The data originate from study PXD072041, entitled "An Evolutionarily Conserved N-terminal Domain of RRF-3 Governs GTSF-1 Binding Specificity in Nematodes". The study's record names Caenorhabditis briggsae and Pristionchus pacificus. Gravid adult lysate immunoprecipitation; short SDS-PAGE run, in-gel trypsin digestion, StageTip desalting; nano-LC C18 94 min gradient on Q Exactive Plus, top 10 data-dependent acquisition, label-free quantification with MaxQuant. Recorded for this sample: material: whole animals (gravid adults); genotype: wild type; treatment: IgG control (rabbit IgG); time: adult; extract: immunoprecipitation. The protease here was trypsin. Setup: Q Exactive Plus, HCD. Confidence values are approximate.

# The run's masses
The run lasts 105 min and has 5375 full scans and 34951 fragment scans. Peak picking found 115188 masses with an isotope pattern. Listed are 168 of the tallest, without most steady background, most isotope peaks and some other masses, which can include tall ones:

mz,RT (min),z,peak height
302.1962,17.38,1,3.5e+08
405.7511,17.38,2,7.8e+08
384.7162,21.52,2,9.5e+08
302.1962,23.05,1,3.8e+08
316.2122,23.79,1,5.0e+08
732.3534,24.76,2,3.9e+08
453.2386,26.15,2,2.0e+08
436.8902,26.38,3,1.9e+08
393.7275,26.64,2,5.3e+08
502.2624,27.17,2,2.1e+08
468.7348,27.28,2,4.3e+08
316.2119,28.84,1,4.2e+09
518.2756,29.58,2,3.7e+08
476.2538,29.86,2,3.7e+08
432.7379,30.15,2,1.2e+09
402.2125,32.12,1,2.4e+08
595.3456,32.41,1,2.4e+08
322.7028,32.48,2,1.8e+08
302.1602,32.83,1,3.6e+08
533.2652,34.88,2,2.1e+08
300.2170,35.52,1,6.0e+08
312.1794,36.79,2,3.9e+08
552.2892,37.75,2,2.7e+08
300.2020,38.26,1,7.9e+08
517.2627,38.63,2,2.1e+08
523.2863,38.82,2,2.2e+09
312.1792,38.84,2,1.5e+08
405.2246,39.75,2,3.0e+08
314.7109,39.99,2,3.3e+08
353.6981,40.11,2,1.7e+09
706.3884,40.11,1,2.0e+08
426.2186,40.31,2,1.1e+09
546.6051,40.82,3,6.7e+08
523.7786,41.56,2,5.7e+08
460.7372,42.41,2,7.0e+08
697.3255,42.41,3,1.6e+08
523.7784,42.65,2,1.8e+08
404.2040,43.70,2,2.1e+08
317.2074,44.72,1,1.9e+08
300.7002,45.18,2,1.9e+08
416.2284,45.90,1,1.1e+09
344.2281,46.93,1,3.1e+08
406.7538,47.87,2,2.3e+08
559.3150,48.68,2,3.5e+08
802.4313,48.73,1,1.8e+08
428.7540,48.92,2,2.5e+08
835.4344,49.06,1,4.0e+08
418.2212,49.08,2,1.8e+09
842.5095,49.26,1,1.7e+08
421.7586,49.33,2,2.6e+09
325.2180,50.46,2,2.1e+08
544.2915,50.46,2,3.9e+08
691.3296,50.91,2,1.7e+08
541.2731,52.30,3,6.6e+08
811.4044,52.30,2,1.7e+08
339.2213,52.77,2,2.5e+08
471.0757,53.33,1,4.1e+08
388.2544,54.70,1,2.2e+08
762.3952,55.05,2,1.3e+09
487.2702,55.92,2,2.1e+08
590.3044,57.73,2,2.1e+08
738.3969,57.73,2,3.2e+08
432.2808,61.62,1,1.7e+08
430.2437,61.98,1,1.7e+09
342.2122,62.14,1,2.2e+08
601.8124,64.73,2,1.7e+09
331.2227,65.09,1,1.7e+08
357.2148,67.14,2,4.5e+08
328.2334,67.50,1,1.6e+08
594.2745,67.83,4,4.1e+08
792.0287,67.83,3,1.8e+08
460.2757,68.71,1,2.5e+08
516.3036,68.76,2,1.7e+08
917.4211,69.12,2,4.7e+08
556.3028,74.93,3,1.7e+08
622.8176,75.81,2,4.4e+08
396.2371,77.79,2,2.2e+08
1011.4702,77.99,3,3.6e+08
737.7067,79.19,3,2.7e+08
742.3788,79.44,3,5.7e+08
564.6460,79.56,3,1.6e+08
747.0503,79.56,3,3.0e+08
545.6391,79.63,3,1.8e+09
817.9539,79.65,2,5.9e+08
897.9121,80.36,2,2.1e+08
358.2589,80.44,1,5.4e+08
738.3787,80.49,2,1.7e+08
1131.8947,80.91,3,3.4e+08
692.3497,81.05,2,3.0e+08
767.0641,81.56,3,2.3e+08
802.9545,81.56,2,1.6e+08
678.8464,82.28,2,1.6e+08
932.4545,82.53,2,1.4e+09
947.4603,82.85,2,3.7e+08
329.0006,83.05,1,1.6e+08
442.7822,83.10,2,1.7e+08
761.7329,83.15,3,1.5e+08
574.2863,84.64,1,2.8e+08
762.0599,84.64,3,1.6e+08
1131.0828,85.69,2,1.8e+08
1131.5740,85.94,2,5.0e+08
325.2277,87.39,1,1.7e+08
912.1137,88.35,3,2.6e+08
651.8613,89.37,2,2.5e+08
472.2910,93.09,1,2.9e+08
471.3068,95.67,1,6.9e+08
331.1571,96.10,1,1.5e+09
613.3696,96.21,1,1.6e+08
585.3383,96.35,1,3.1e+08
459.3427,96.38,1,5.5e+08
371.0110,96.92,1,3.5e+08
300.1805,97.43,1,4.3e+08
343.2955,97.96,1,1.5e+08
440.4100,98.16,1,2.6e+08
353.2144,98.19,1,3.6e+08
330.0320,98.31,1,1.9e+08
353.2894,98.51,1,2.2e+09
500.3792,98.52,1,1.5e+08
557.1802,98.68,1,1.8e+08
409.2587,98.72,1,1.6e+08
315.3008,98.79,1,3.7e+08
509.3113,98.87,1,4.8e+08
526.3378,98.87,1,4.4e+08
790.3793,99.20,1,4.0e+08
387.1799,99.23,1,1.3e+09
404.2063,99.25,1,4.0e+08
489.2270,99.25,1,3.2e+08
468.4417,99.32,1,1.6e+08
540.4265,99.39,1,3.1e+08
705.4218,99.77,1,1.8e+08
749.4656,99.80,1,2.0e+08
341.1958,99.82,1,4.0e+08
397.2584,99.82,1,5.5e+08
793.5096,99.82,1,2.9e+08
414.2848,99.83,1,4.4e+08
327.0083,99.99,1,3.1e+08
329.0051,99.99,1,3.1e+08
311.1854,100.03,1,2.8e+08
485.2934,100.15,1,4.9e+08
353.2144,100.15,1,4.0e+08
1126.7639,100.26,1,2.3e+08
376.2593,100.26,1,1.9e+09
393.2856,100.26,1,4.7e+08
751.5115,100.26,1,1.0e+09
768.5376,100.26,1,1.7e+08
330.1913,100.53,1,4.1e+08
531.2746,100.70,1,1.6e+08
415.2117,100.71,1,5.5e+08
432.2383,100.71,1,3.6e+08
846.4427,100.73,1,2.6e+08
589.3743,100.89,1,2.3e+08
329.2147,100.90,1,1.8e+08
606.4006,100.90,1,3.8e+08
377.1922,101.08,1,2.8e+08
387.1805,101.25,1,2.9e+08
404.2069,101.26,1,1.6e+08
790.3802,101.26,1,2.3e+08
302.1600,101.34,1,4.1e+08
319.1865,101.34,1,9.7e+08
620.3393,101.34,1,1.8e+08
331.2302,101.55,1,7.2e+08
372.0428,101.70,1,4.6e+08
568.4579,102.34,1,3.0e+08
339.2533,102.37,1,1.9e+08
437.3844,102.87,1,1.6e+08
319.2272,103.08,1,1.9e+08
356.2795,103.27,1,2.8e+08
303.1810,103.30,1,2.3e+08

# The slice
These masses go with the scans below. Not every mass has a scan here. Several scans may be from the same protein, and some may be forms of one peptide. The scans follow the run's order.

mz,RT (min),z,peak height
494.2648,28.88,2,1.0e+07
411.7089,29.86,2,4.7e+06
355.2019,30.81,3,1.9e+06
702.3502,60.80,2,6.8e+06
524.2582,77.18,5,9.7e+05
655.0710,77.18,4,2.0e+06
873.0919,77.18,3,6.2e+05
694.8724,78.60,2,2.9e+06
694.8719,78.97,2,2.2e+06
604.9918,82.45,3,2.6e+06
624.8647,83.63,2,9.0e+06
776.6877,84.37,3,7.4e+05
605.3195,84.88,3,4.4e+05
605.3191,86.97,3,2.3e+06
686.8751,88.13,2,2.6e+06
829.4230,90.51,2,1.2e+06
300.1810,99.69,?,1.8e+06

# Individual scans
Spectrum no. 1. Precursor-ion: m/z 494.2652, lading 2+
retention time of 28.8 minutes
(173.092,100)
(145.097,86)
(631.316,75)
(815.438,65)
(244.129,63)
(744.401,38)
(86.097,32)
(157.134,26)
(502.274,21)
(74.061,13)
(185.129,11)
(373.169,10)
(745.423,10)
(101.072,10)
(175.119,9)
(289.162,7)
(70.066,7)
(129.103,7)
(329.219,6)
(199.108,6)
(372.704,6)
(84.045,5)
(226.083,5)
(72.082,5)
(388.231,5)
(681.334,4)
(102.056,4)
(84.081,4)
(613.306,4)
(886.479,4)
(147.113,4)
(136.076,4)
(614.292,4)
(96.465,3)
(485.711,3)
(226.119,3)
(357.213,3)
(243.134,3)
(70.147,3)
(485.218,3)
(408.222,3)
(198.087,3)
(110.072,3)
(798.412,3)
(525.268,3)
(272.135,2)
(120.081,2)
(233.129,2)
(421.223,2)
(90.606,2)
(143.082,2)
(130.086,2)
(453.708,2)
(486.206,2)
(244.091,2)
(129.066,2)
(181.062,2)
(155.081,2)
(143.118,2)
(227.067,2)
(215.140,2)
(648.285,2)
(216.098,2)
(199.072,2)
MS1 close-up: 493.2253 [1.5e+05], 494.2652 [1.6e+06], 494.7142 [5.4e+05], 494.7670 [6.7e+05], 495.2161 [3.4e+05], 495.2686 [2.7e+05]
Candidate: TAAIENVNR 99%
Interpreted peaks:
  72.082 V immonium
  74.061 a1+
  84.045 E-H2O immonium
  86.097 L/I immonium
  102.056 E immonium
  143.082 internal AA
  145.097 a2+
  155.081 b2-H2O+
  157.134 internal AI-CO
  173.092 b2+
  175.119 y1+
  185.129 internal AI
  215.140 internal IE-CO
  216.098 internal EN-CO
  226.083 internal EN-H2O
  226.119 b3-H2O+
  243.134 internal IE
  244.091 internal EN
  244.129 b3+
  272.135 y2-NH3+
  289.162 y2+
  329.219 a4+
  357.213 b4+
  372.704 y6++
  388.231 y3+
  408.222 y7++
  502.274 y4+
  613.306 y5-H2O+
  614.292 y5-NH3+
  631.316 y5+
  744.401 y6+
  798.412 y7-NH3+
  815.438 y7+
  886.479 y8+

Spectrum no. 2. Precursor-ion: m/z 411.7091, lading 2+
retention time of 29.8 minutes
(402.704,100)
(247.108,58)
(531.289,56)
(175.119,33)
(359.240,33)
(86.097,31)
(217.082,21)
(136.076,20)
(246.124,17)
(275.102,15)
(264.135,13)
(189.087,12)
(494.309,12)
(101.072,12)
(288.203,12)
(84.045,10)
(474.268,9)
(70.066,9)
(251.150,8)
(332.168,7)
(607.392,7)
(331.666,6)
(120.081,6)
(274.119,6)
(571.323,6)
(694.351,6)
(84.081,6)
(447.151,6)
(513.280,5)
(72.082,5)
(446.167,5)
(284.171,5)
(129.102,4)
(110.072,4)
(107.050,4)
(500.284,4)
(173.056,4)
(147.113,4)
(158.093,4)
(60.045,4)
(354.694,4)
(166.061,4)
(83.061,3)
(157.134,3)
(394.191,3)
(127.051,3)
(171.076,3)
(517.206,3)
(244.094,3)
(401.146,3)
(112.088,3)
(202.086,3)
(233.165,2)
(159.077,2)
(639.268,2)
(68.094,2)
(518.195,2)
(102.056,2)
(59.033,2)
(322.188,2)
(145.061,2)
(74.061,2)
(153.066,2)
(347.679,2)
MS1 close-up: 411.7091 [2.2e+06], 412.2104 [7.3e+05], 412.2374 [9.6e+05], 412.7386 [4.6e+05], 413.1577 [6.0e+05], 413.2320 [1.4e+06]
Candidate: QYGDAIR 98%
Interpreted peaks:
  84.045 Q-NH3 immonium
  86.097 L/I immonium
  101.072 a1+
  112.088 R-NH3 immonium
  136.076 Y immonium
  145.061 internal GD-CO
  158.093 y1-NH3+
  173.056 internal GD
  175.119 y1+
  244.094 internal GDA
  264.135 a2+
  274.119 b2-H2O+
  275.102 b2-NH3+
  288.203 y2+
  347.679 y6++
  359.240 y3+
  402.704 parent-H2O++
  446.167 b4-H2O+
  447.151 b4-NH3+
  474.268 y4+
  513.280 y5-H2O+
  517.206 b5-H2O+
  531.289 y5+
  694.351 y6+

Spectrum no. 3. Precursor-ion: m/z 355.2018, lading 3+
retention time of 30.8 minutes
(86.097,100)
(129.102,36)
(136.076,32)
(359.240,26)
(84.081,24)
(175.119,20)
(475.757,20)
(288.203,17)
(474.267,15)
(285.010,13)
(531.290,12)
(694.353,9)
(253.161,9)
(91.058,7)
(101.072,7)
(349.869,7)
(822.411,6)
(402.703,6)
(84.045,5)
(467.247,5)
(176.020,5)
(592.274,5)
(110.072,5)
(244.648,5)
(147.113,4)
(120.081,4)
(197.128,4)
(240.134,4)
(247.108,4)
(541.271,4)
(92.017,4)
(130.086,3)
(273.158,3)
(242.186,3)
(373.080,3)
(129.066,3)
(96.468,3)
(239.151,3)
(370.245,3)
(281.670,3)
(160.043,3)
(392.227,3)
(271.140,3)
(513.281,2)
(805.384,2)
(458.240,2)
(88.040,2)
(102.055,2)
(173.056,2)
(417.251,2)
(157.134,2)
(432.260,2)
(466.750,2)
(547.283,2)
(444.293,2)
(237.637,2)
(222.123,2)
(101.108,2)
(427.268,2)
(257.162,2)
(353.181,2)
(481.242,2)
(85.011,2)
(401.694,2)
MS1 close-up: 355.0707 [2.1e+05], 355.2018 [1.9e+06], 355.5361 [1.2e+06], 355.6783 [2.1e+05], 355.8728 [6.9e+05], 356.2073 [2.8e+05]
Relative to scan 2, this peptide measures about 241.18 Da heavier. Shared peaks include that scan's y1+, y2+, y3+, y4+, y5+ and y6+.
Candidate: LKQYGDAIR 99%
Interpreted peaks:
  84.045 Q-NH3 immonium
  84.081 K-NH3 immonium
  86.097 L/I immonium
  88.040 D immonium
  101.072 Q immonium
  101.108 K immonium
  136.076 Y immonium
  173.056 internal GD
  175.119 y1+
  237.637 y4++
  242.186 b2+
  257.162 internal KQ
  288.203 y2+
  353.181 b6++
  359.240 y3+
  370.245 b3+
  402.703 y7-H2O++
  466.750 y8-H2O++
  467.247 y8-NH3++
  474.267 y4+
  475.757 y8++
  513.281 y5-H2O+
  531.290 y5+
  694.353 y6+
  805.384 y7-NH3+
  822.411 y7+

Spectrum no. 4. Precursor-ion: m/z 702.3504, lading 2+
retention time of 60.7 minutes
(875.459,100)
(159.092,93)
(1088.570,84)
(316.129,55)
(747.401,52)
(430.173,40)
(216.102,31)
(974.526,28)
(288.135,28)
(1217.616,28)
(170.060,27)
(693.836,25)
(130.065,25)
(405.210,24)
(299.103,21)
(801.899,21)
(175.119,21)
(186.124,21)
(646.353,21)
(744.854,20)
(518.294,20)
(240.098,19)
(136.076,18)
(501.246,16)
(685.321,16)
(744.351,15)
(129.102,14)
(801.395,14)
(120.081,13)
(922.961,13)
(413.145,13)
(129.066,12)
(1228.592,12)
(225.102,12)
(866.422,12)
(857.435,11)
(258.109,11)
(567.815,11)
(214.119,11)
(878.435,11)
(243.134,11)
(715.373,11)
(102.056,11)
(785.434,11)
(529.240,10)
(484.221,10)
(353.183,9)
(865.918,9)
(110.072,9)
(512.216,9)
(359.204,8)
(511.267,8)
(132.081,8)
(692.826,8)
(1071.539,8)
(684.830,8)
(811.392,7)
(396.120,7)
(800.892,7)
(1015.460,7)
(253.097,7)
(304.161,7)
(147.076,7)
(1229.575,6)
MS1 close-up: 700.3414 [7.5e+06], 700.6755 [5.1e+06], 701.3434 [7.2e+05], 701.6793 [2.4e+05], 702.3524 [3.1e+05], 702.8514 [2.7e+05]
Candidate: WENVQTQLTER 99%
Interpreted peaks:
  102.056 E immonium
  159.092 W immonium
  175.119 y1+
  186.124 internal NV-CO
  214.119 internal NV
  288.135 a2+
  304.161 y2+
  316.129 b2+
  405.210 y3+
  413.145 b3-NH3+
  430.173 b3+
  501.246 a4+
  512.216 b4-NH3+
  518.294 y4+
  529.240 b4+
  646.353 y5+
  693.836 parent-NH3++
  747.401 y6+
  875.459 y7+
  974.526 y8+
  1071.539 y9-NH3+
  1088.570 y9+
  1217.616 y10+
  1229.575 b10+

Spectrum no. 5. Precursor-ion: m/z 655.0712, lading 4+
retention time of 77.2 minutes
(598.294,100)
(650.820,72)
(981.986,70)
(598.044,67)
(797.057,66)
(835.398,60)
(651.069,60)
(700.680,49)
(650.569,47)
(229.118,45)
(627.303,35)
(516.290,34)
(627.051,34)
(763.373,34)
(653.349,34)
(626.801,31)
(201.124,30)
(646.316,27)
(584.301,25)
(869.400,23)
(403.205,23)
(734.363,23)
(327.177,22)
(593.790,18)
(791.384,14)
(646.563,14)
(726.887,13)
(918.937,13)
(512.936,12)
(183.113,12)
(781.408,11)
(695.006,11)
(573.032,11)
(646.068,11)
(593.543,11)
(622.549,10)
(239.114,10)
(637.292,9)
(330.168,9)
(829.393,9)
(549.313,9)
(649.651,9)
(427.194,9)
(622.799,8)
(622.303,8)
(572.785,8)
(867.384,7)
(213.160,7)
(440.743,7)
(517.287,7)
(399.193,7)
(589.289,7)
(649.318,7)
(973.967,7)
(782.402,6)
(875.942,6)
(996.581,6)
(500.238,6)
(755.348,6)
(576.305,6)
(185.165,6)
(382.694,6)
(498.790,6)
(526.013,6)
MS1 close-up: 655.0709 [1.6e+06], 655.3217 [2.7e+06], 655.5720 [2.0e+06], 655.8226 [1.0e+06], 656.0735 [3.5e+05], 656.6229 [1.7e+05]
Candidate: LDTSTHPDVDRLEEEVQHLNNR 99%
Interpreted peaks:
  201.124 a2+
  229.118 b2+
  239.114 internal TH
  327.177 y5++
  330.168 b3+
  382.694 y6-NH3++
  399.193 b4-H2O+
  403.205 y3+
  427.194 internal TSTH
  440.743 y7++
  500.238 b5-H2O+
  512.936 y12+++
  516.290 y4+
  572.785 y19++++
  573.032 y19++++ iso1
  584.301 y14+++
  598.044 y20++++
  598.294 y20++++ iso1
  626.801 y21++++
  627.051 y21++++ iso1
  627.303 y21++++ iso2
  637.292 b6-H2O+
  650.569 parent-H2O++++
  650.820 parent-NH3++++
  651.069 parent-NH3++++ iso1
  653.349 y5+
  700.680 y17+++
  734.363 y18+++
  763.373 y19+++
  781.408 y6+
  797.057 y20+++
  835.398 y21+++
  867.384 b8+
  869.400 b15++
  875.942 y14++
  918.937 b16++
  973.967 b17-H2O++
  981.986 y16++

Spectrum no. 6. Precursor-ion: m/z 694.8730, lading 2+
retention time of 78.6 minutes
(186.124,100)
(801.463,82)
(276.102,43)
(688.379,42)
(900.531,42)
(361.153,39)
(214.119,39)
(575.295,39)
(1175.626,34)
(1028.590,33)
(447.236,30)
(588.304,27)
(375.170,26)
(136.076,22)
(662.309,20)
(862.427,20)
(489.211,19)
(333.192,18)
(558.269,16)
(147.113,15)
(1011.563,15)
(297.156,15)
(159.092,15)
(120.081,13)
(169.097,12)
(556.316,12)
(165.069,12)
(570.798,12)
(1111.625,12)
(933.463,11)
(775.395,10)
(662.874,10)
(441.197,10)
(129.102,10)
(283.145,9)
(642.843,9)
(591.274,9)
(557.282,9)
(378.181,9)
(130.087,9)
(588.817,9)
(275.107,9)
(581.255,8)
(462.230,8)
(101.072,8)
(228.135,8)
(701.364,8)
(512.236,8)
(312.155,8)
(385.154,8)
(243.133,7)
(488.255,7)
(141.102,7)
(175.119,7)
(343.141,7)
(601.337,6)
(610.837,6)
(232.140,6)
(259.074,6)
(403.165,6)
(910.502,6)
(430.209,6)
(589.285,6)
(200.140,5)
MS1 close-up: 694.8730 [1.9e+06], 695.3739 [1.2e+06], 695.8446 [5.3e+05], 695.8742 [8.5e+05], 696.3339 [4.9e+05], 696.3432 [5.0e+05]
Candidate: NVM[Oxidation]QVLIQNWK 99%
Interpreted peaks:
  101.072 Q immonium
  129.102 y1-H2O+
  130.087 y1-NH3+
  147.113 y1+
  159.092 W immonium
  186.124 a2+
  200.140 internal QV-CO
  214.119 b2+
  228.135 internal QV
  276.102 internal M[Oxidation]Q
  297.156 b3-CH4SO+
  333.192 y2+
  343.141 b3-H2O+
  361.153 b3+
  375.170 internal VM[Oxidation]Q
  430.209 y3-NH3+
  447.236 y3+
  488.255 internal M[Oxidation]QVL
  489.211 b4+
  557.282 y4-H2O+
  558.269 y4-NH3+
  575.295 y4+
  662.874 parent-CH4SO++
  688.379 y5+
  701.364 b6+
  801.463 y6+
  900.531 y7+
  1011.563 y8-NH3+
  1028.590 y8+
  1111.625 y9-CH4SO+
  1175.626 y9+

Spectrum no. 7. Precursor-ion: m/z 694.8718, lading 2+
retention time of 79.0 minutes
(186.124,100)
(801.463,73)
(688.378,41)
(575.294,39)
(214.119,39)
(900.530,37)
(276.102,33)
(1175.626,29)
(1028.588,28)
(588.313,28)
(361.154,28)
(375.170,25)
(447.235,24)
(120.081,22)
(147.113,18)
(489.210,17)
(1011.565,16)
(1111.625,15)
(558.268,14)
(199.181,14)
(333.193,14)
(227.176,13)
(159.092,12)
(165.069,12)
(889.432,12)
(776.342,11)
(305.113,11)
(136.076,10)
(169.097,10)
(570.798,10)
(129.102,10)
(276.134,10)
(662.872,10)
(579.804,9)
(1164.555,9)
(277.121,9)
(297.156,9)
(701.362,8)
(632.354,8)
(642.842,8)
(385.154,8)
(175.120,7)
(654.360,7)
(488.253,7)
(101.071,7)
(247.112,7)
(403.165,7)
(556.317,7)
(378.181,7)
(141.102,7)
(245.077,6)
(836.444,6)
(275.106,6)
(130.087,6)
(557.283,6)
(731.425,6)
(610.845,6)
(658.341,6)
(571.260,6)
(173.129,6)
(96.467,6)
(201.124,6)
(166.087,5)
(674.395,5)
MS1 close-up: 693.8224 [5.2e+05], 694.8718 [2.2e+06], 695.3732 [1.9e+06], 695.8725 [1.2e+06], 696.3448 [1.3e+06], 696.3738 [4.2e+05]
The same precursor as scan 6 and at about the same time. Recurring here: scan 6's y2+, y3+, y4+, y5+, y6+, y7+, y8+ and y9+.
Candidate: NVM[Oxidation]QVLIQNWK 99%
Interpreted peaks:
  101.071 Q immonium
  129.102 y1-H2O+
  130.087 y1-NH3+
  147.113 y1+
  159.092 W immonium
  186.124 a2+
  199.181 internal LI-CO
  214.119 b2+
  227.176 internal LI
  247.112 internal VM[Oxidation]
  276.102 internal M[Oxidation]Q
  297.156 b3-CH4SO+
  333.193 y2+
  361.154 b3+
  375.170 internal VM[Oxidation]Q
  447.235 y3+
  488.253 internal M[Oxidation]QVL
  489.210 b4+
  556.317 y9-CH4SO++
  557.283 y4-H2O+
  558.268 y4-NH3+
  571.260 b5-NH3+
  575.294 y4+
  579.804 y9-NH3++
  588.313 y9++
  662.872 parent-CH4SO++
  688.378 y5+
  701.362 b6+
  801.463 y6+
  900.530 y7+
  1011.565 y8-NH3+
  1028.588 y8+
  1111.625 y9-CH4SO+
  1175.626 y9+

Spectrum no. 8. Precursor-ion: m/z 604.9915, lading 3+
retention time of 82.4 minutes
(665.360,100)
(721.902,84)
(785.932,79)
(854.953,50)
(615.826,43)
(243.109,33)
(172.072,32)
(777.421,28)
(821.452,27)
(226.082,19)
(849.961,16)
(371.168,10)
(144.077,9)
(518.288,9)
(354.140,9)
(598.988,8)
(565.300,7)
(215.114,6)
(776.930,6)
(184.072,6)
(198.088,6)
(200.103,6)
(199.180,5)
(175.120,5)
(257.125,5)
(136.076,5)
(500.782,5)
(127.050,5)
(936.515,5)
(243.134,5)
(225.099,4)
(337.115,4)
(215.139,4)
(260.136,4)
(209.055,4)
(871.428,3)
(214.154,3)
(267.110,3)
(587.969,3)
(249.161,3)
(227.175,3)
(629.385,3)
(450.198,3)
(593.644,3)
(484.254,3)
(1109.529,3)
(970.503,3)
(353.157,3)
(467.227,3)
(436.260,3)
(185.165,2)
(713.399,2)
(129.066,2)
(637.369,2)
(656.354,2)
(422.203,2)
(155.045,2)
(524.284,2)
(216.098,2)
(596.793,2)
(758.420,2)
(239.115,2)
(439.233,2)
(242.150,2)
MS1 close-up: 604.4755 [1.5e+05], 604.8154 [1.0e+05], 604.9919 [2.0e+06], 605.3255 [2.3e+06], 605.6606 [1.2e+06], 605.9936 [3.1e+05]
Candidate: NGAQIVTEELEALNRR 99%
Interpreted peaks:
  129.066 internal GA
  144.077 a2+
  155.045 b2-NH3+
  172.072 b2+
  175.120 y1+
  200.103 internal AQ
  214.154 internal QI-CO
  215.114 a3+
  215.139 internal EL-CO
  225.099 b3-H2O+
  226.082 b3-NH3+
  242.150 internal QI
  243.109 b3+
  243.134 internal EL
  257.125 internal GAQ
  353.157 b4-H2O+
  354.140 b4-NH3+
  371.168 b4+
  436.260 y7++
  467.227 b5-NH3+
  484.254 b5+
  500.782 y8++
  565.300 y9++
  598.988 parent-H2O+++
  615.826 y10++
  629.385 y5+
  656.354 y11-H2O++
  665.360 y11++
  721.902 y12++
  758.420 y6+
  776.930 y13-H2O++
  777.421 y13-NH3++
  785.932 y13++
  821.452 y14++
  849.961 y15++

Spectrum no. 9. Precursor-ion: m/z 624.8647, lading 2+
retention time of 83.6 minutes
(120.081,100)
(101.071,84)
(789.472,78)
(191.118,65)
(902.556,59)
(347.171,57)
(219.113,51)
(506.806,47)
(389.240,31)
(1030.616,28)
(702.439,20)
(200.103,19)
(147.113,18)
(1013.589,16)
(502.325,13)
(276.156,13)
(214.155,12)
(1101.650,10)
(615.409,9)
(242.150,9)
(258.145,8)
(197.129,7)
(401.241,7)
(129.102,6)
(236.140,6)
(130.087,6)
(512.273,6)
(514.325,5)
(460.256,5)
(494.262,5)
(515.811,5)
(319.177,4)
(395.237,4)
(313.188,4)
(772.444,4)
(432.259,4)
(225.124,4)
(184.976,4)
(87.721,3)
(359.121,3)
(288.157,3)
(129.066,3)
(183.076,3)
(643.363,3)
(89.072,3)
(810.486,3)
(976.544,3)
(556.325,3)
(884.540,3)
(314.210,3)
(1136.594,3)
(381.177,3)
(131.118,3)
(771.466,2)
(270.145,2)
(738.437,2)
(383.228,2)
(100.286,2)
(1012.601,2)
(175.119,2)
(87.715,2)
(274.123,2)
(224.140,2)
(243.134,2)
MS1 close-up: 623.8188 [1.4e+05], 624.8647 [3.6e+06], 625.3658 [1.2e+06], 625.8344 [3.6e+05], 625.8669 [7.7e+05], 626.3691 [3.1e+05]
Candidate: FAQLSSLILEK 99%
Interpreted peaks:
  101.071 Q immonium
  120.081 F immonium
  129.102 y1-H2O+
  130.087 y1-NH3+
  147.113 y1+
  191.118 a2+
  200.103 internal AQ
  214.155 internal QL-CO
  219.113 b2+
  225.124 internal LE-H2O
  242.150 internal QL
  243.134 internal LE
  258.145 y2-H2O+
  270.145 internal LSS-H2O
  276.156 y2+
  288.157 internal LSS
  313.188 internal AQL
  314.210 internal SLI
  319.177 a3+
  347.171 b3+
  389.240 y3+
  395.237 y7++
  401.241 internal LSSL
  432.259 a4+
  460.256 b4+
  502.325 y4+
  506.806 y9-H2O++
  515.811 y9++
  615.409 y5+
  702.439 y6+
  771.466 y7-H2O+
  772.444 y7-NH3+
  789.472 y7+
  884.540 y8-H2O+
  902.556 y8+
  1012.601 y9-H2O+
  1013.589 y9-NH3+
  1030.616 y9+
  1101.650 y10+

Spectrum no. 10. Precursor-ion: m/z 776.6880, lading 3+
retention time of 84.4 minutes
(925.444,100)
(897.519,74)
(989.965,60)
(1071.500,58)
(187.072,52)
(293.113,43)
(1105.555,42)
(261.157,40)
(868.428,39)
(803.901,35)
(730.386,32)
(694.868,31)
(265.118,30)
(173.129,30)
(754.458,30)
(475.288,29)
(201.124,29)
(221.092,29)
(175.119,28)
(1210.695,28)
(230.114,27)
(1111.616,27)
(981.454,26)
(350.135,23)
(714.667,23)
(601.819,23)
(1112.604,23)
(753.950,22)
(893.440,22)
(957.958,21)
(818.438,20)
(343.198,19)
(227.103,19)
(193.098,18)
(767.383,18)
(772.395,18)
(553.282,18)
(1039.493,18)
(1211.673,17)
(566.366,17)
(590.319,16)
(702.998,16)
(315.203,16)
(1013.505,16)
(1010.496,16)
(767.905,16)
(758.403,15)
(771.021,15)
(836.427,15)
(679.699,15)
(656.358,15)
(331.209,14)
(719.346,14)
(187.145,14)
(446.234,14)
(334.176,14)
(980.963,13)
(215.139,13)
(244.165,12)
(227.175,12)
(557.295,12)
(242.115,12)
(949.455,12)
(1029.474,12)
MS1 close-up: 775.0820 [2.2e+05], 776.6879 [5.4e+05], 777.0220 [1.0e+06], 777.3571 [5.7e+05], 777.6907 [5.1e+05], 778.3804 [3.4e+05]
Candidate: GEYENEM[Oxidation]AWLDRVEDTINK 99%
Interpreted peaks:
  187.072 b2+
  261.157 y2+
  350.135 b3+
  475.288 y4+
  590.319 y5+
  601.819 y10++
  694.868 y11++
  714.667 y17+++
  719.346 y6+
  730.386 y12++
  771.021 parent-NH3+++
  803.901 y13++
  818.438 y7+
  836.427 y14-CH4SO++
  868.428 y14++
  893.440 y15-CH4SO++
  925.444 y15++
  980.963 y16-H2O++
  981.454 y16-NH3++
  989.965 y16++
  1039.493 y17-CH4SO++
  1071.500 y17++
Likely co-fragmented peptide: TGAIVDVPVGEGLLGR/2 at m/z 776.94, with y1+ 175.119, b3+ 230.114, b4+ 343.198, b6+ 557.295, y9+ 897.519, y11+ 1111.616

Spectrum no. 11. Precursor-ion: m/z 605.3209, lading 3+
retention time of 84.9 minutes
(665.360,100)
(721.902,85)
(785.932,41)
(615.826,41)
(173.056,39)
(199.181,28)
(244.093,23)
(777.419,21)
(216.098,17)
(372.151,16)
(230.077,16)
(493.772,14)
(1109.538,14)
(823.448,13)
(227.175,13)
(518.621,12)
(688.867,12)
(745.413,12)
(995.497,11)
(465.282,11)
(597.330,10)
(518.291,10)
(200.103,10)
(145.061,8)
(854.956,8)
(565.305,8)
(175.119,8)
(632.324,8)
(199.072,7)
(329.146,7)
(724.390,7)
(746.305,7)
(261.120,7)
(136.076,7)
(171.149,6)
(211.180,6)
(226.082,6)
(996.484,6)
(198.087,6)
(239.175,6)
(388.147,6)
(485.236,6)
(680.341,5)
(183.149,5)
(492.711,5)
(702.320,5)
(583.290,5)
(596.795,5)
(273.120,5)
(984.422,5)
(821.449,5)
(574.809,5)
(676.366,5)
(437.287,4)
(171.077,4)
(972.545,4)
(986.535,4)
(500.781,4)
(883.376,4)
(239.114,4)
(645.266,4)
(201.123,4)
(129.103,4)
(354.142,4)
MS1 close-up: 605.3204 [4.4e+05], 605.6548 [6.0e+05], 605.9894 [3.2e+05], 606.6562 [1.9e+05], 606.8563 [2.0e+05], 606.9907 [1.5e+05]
Relative to scan 8, the neutral mass is about 0.99 Da heavier. Recurring here: scan 8's y1+, y8++, y9++, y10++, y11++, y12++, y13++ and y14++. Moved by the same mass: scan 8's b2+ to 173.056, b3+ to 244.093, b4+ to 372.151, b5+ to 485.236.
Candidate: N[Deamidated]GAQIVTEELEALNRR 98%
Interpreted peaks:
  145.061 a2+
  173.056 b2+
  175.119 y1+
  200.103 internal AQ
  201.123 internal VT
  216.098 a3+
  226.082 b3-H2O+
  244.093 b3+
  354.142 b4-H2O+
  372.151 b4+
  485.236 b5+
  500.781 y8++
  565.305 y9++
  615.826 y10++
  665.360 y11++
  721.902 y12++
  777.419 y13-NH3++
  785.932 y13++
  821.449 y14++

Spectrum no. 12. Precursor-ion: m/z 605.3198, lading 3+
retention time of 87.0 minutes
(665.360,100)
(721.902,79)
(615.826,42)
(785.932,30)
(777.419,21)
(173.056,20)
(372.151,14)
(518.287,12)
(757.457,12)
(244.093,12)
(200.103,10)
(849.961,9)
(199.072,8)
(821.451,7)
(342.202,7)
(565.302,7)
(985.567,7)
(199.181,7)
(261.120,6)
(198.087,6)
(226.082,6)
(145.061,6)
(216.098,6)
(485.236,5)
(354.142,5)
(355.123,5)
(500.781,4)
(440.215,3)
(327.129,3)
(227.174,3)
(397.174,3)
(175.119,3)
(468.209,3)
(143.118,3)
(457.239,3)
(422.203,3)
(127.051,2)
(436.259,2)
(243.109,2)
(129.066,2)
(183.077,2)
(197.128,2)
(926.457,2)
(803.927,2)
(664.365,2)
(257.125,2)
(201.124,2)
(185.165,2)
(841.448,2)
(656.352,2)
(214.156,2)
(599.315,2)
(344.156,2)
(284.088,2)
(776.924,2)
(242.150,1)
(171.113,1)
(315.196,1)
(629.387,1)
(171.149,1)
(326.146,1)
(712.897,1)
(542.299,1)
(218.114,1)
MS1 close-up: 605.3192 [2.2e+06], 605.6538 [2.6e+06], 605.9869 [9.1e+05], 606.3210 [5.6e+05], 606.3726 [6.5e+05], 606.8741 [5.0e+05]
Same precursor as scan 11, but 2 min later. Shared peaks include that scan's y1+, y8++, y9++, y10++, y11++, y12++, y13++ and y14++.
Candidate: N[Deamidated]GAQIVTEELEALNRR 99%
Interpreted peaks:
  129.066 internal GA
  145.061 a2+
  173.056 b2+
  175.119 y1+
  200.103 internal AQ
  201.124 internal VT
  214.156 internal QI-CO
  216.098 a3+
  226.082 b3-H2O+
  242.150 internal QI
  244.093 b3+
  257.125 internal GAQ
  315.196 y5++
  344.156 a4+
  354.142 b4-H2O+
  355.123 b4-NH3+
  372.151 b4+
  436.259 y7++
  457.239 a5+
  468.209 b5-NH3+
  485.236 b5+
  500.781 y8++
  565.302 y9++
  599.315 parent-H2O+++
  615.826 y10++
  629.387 y5+
  656.352 y11-H2O++
  665.360 y11++
  712.897 y12-H2O++
  721.902 y12++
  776.924 y13-H2O++
  777.419 y13-NH3++
  785.932 y13++
  821.451 y14++
  841.448 y15-NH3++
  849.961 y15++

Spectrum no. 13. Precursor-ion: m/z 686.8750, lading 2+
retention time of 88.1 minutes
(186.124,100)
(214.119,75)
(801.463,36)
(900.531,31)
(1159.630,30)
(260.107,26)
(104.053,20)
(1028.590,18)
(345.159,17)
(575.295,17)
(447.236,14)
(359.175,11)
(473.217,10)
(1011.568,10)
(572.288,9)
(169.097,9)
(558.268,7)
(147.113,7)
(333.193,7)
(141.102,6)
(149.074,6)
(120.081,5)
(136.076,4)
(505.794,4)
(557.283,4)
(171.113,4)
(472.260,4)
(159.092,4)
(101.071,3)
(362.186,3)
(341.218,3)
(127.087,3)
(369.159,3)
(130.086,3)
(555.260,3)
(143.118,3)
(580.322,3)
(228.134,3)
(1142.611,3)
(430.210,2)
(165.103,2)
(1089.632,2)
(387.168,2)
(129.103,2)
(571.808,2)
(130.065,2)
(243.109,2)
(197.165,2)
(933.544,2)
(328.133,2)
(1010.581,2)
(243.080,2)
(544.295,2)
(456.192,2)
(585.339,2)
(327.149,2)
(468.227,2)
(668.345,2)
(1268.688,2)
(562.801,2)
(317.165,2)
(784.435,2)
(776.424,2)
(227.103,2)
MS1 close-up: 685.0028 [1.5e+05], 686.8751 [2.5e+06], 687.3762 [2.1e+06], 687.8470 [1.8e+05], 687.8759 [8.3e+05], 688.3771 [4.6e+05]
Compared with scan 7, this peptide measures about 15.99 Da lighter. Recurring here: scan 7's b2+, y1+, y2+, y3+, y4+, y6+, y7+ and y8+. Moved by the same mass, divided by the ion's charge: scan 7's b3+ to 345.159, b4+ to 473.217, y9+ to 1159.630, y9++ to 580.322.
Candidate: NVMQVLIQNWK 99%
Interpreted peaks:
  101.071 Q immonium
  104.053 M immonium
  129.103 y1-H2O+
  130.086 y1-NH3+
  147.113 y1+
  159.092 W immonium
  186.124 a2+
  214.119 b2+
  228.134 internal QV
  243.109 internal QN
  260.107 internal MQ
  317.165 a3+
  327.149 b3-H2O+
  328.133 b3-NH3+
  333.193 y2+
  341.218 internal QVL
  345.159 b3+
  359.175 internal VMQ
  430.210 y3-NH3+
  447.236 y3+
  456.192 b4-NH3+
  472.260 internal MQVL
  473.217 b4+
  544.295 a5+
  555.260 b5-NH3+
  557.283 y4-H2O+
  558.268 y4-NH3+
  571.808 y9-NH3++
  572.288 b5+
  575.295 y4+
  580.322 y9++
  668.345 b6-NH3+
  784.435 y6-NH3+
  801.463 y6+
  900.531 y7+
  1011.568 y8-NH3+
  1028.590 y8+
  1142.611 y9-NH3+
  1159.630 y9+

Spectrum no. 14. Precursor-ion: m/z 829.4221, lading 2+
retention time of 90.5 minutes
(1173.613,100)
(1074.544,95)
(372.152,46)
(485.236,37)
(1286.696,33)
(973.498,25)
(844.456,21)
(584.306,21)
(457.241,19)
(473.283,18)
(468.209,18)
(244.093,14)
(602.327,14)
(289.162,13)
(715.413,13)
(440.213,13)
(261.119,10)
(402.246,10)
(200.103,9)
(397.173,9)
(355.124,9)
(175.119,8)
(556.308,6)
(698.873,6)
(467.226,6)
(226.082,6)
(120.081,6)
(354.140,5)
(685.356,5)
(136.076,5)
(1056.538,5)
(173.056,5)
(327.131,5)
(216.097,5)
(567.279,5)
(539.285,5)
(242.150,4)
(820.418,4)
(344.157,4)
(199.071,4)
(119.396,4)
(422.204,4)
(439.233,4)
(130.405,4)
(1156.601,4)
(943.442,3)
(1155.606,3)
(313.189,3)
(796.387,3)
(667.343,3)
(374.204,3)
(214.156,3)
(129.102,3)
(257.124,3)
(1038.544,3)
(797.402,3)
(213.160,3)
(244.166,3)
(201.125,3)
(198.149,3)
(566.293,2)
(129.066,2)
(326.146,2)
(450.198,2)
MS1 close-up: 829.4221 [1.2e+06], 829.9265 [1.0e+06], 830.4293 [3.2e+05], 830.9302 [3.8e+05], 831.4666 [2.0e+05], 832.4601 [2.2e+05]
Against scan 12, this peptide measures about 156.11 Da lighter. Recurring here: that scan's b2+, b3+, b4+, b5+ and y1+. Shifted by that mass: scan 12's y5+ to 473.283 (y4+ here).
Candidate: N[Deamidated]GAQIVTEELEALNR 98%
Interpreted peaks:
  129.066 internal GA
  173.056 b2+
  175.119 y1+
  200.103 internal AQ
  201.125 internal VT
  213.160 internal IV
  214.156 internal QI-CO
  216.097 a3+
  226.082 b3-H2O+
  242.150 internal QI
  244.093 b3+
  257.124 internal GAQ
  289.162 y2+
  313.189 internal AQI
  344.157 a4+
  354.140 b4-H2O+
  355.124 b4-NH3+
  372.152 b4+
  402.246 y3+
  457.241 a5+
  467.226 b5-H2O+
  468.209 b5-NH3+
  473.283 y4+
  485.236 b5+
  556.308 a6+
  566.293 b6-H2O+
  567.279 b6-NH3+
  584.306 b6+
  602.327 y5+
  667.343 b7-H2O+
  685.356 b7+
  698.873 y12-H2O++
  715.413 y6+
  796.387 b8-H2O+
  820.418 parent-H2O++
  844.456 y7+
  943.442 b9+
  973.498 y8+
  1074.544 y9+
  1155.606 y10-H2O+
  1156.601 y10-H2O+ iso1
  1173.613 y10+
  1286.696 y11+

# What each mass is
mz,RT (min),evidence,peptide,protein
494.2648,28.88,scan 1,TAAIENVNR,Vab-10 (A0A2A6BT21)
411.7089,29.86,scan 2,QYGDAIR,Vab-10 (A0A2A6BT21)
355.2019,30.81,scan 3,LKQYGDAIR,Vab-10 (A0A2A6BT21)
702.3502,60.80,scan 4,WENVQTQLTER,Vab-10 (A0A2A6BT21)
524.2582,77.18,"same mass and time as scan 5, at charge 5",LDTSTHPDVDRLEEEVQHLNNR,Vab-10 (A0A2A6BT21)
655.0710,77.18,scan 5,LDTSTHPDVDRLEEEVQHLNNR,Vab-10 (A0A2A6BT21)
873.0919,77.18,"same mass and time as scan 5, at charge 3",LDTSTHPDVDRLEEEVQHLNNR,Vab-10 (A0A2A6BT21)
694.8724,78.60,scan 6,NVM[Oxidation]QVLIQNWK,Vab-10 (A0A2A6BT21)
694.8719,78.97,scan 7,NVM[Oxidation]QVLIQNWK,Vab-10 (A0A2A6BT21)
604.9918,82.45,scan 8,NGAQIVTEELEALNRR,Vab-10 (A0A2A6BT21)
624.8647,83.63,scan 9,FAQLSSLILEK,Vab-10 (A0A2A6BT21)
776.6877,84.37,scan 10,GEYENEM[Oxidation]AWLDRVEDTINK,Vab-10 (A0A2A6BT21)
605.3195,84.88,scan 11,N[Deamidated]GAQIVTEELEALNRR,Vab-10 (A0A2A6BT21)
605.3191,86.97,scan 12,N[Deamidated]GAQIVTEELEALNRR,Vab-10 (A0A2A6BT21)
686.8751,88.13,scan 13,NVMQVLIQNWK,Vab-10 (A0A2A6BT21)
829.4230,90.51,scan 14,N[Deamidated]GAQIVTEELEALNR,Vab-10 (A0A2A6BT21)
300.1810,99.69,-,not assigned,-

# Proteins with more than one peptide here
- Scans 1, 2, 3, 4, 5, 6, 7, 8, 9, 10, 11, 12, 13 and 14: 10 peptides of Vab-10 (WBGene00097822, A0A2A6BT21, Pristionchus pacificus). These scans cover residues 1760-1792, 1808-1826, 1835-1843, 1859-1867, 1887-1913 and 1915-1925 of its 7585 residues.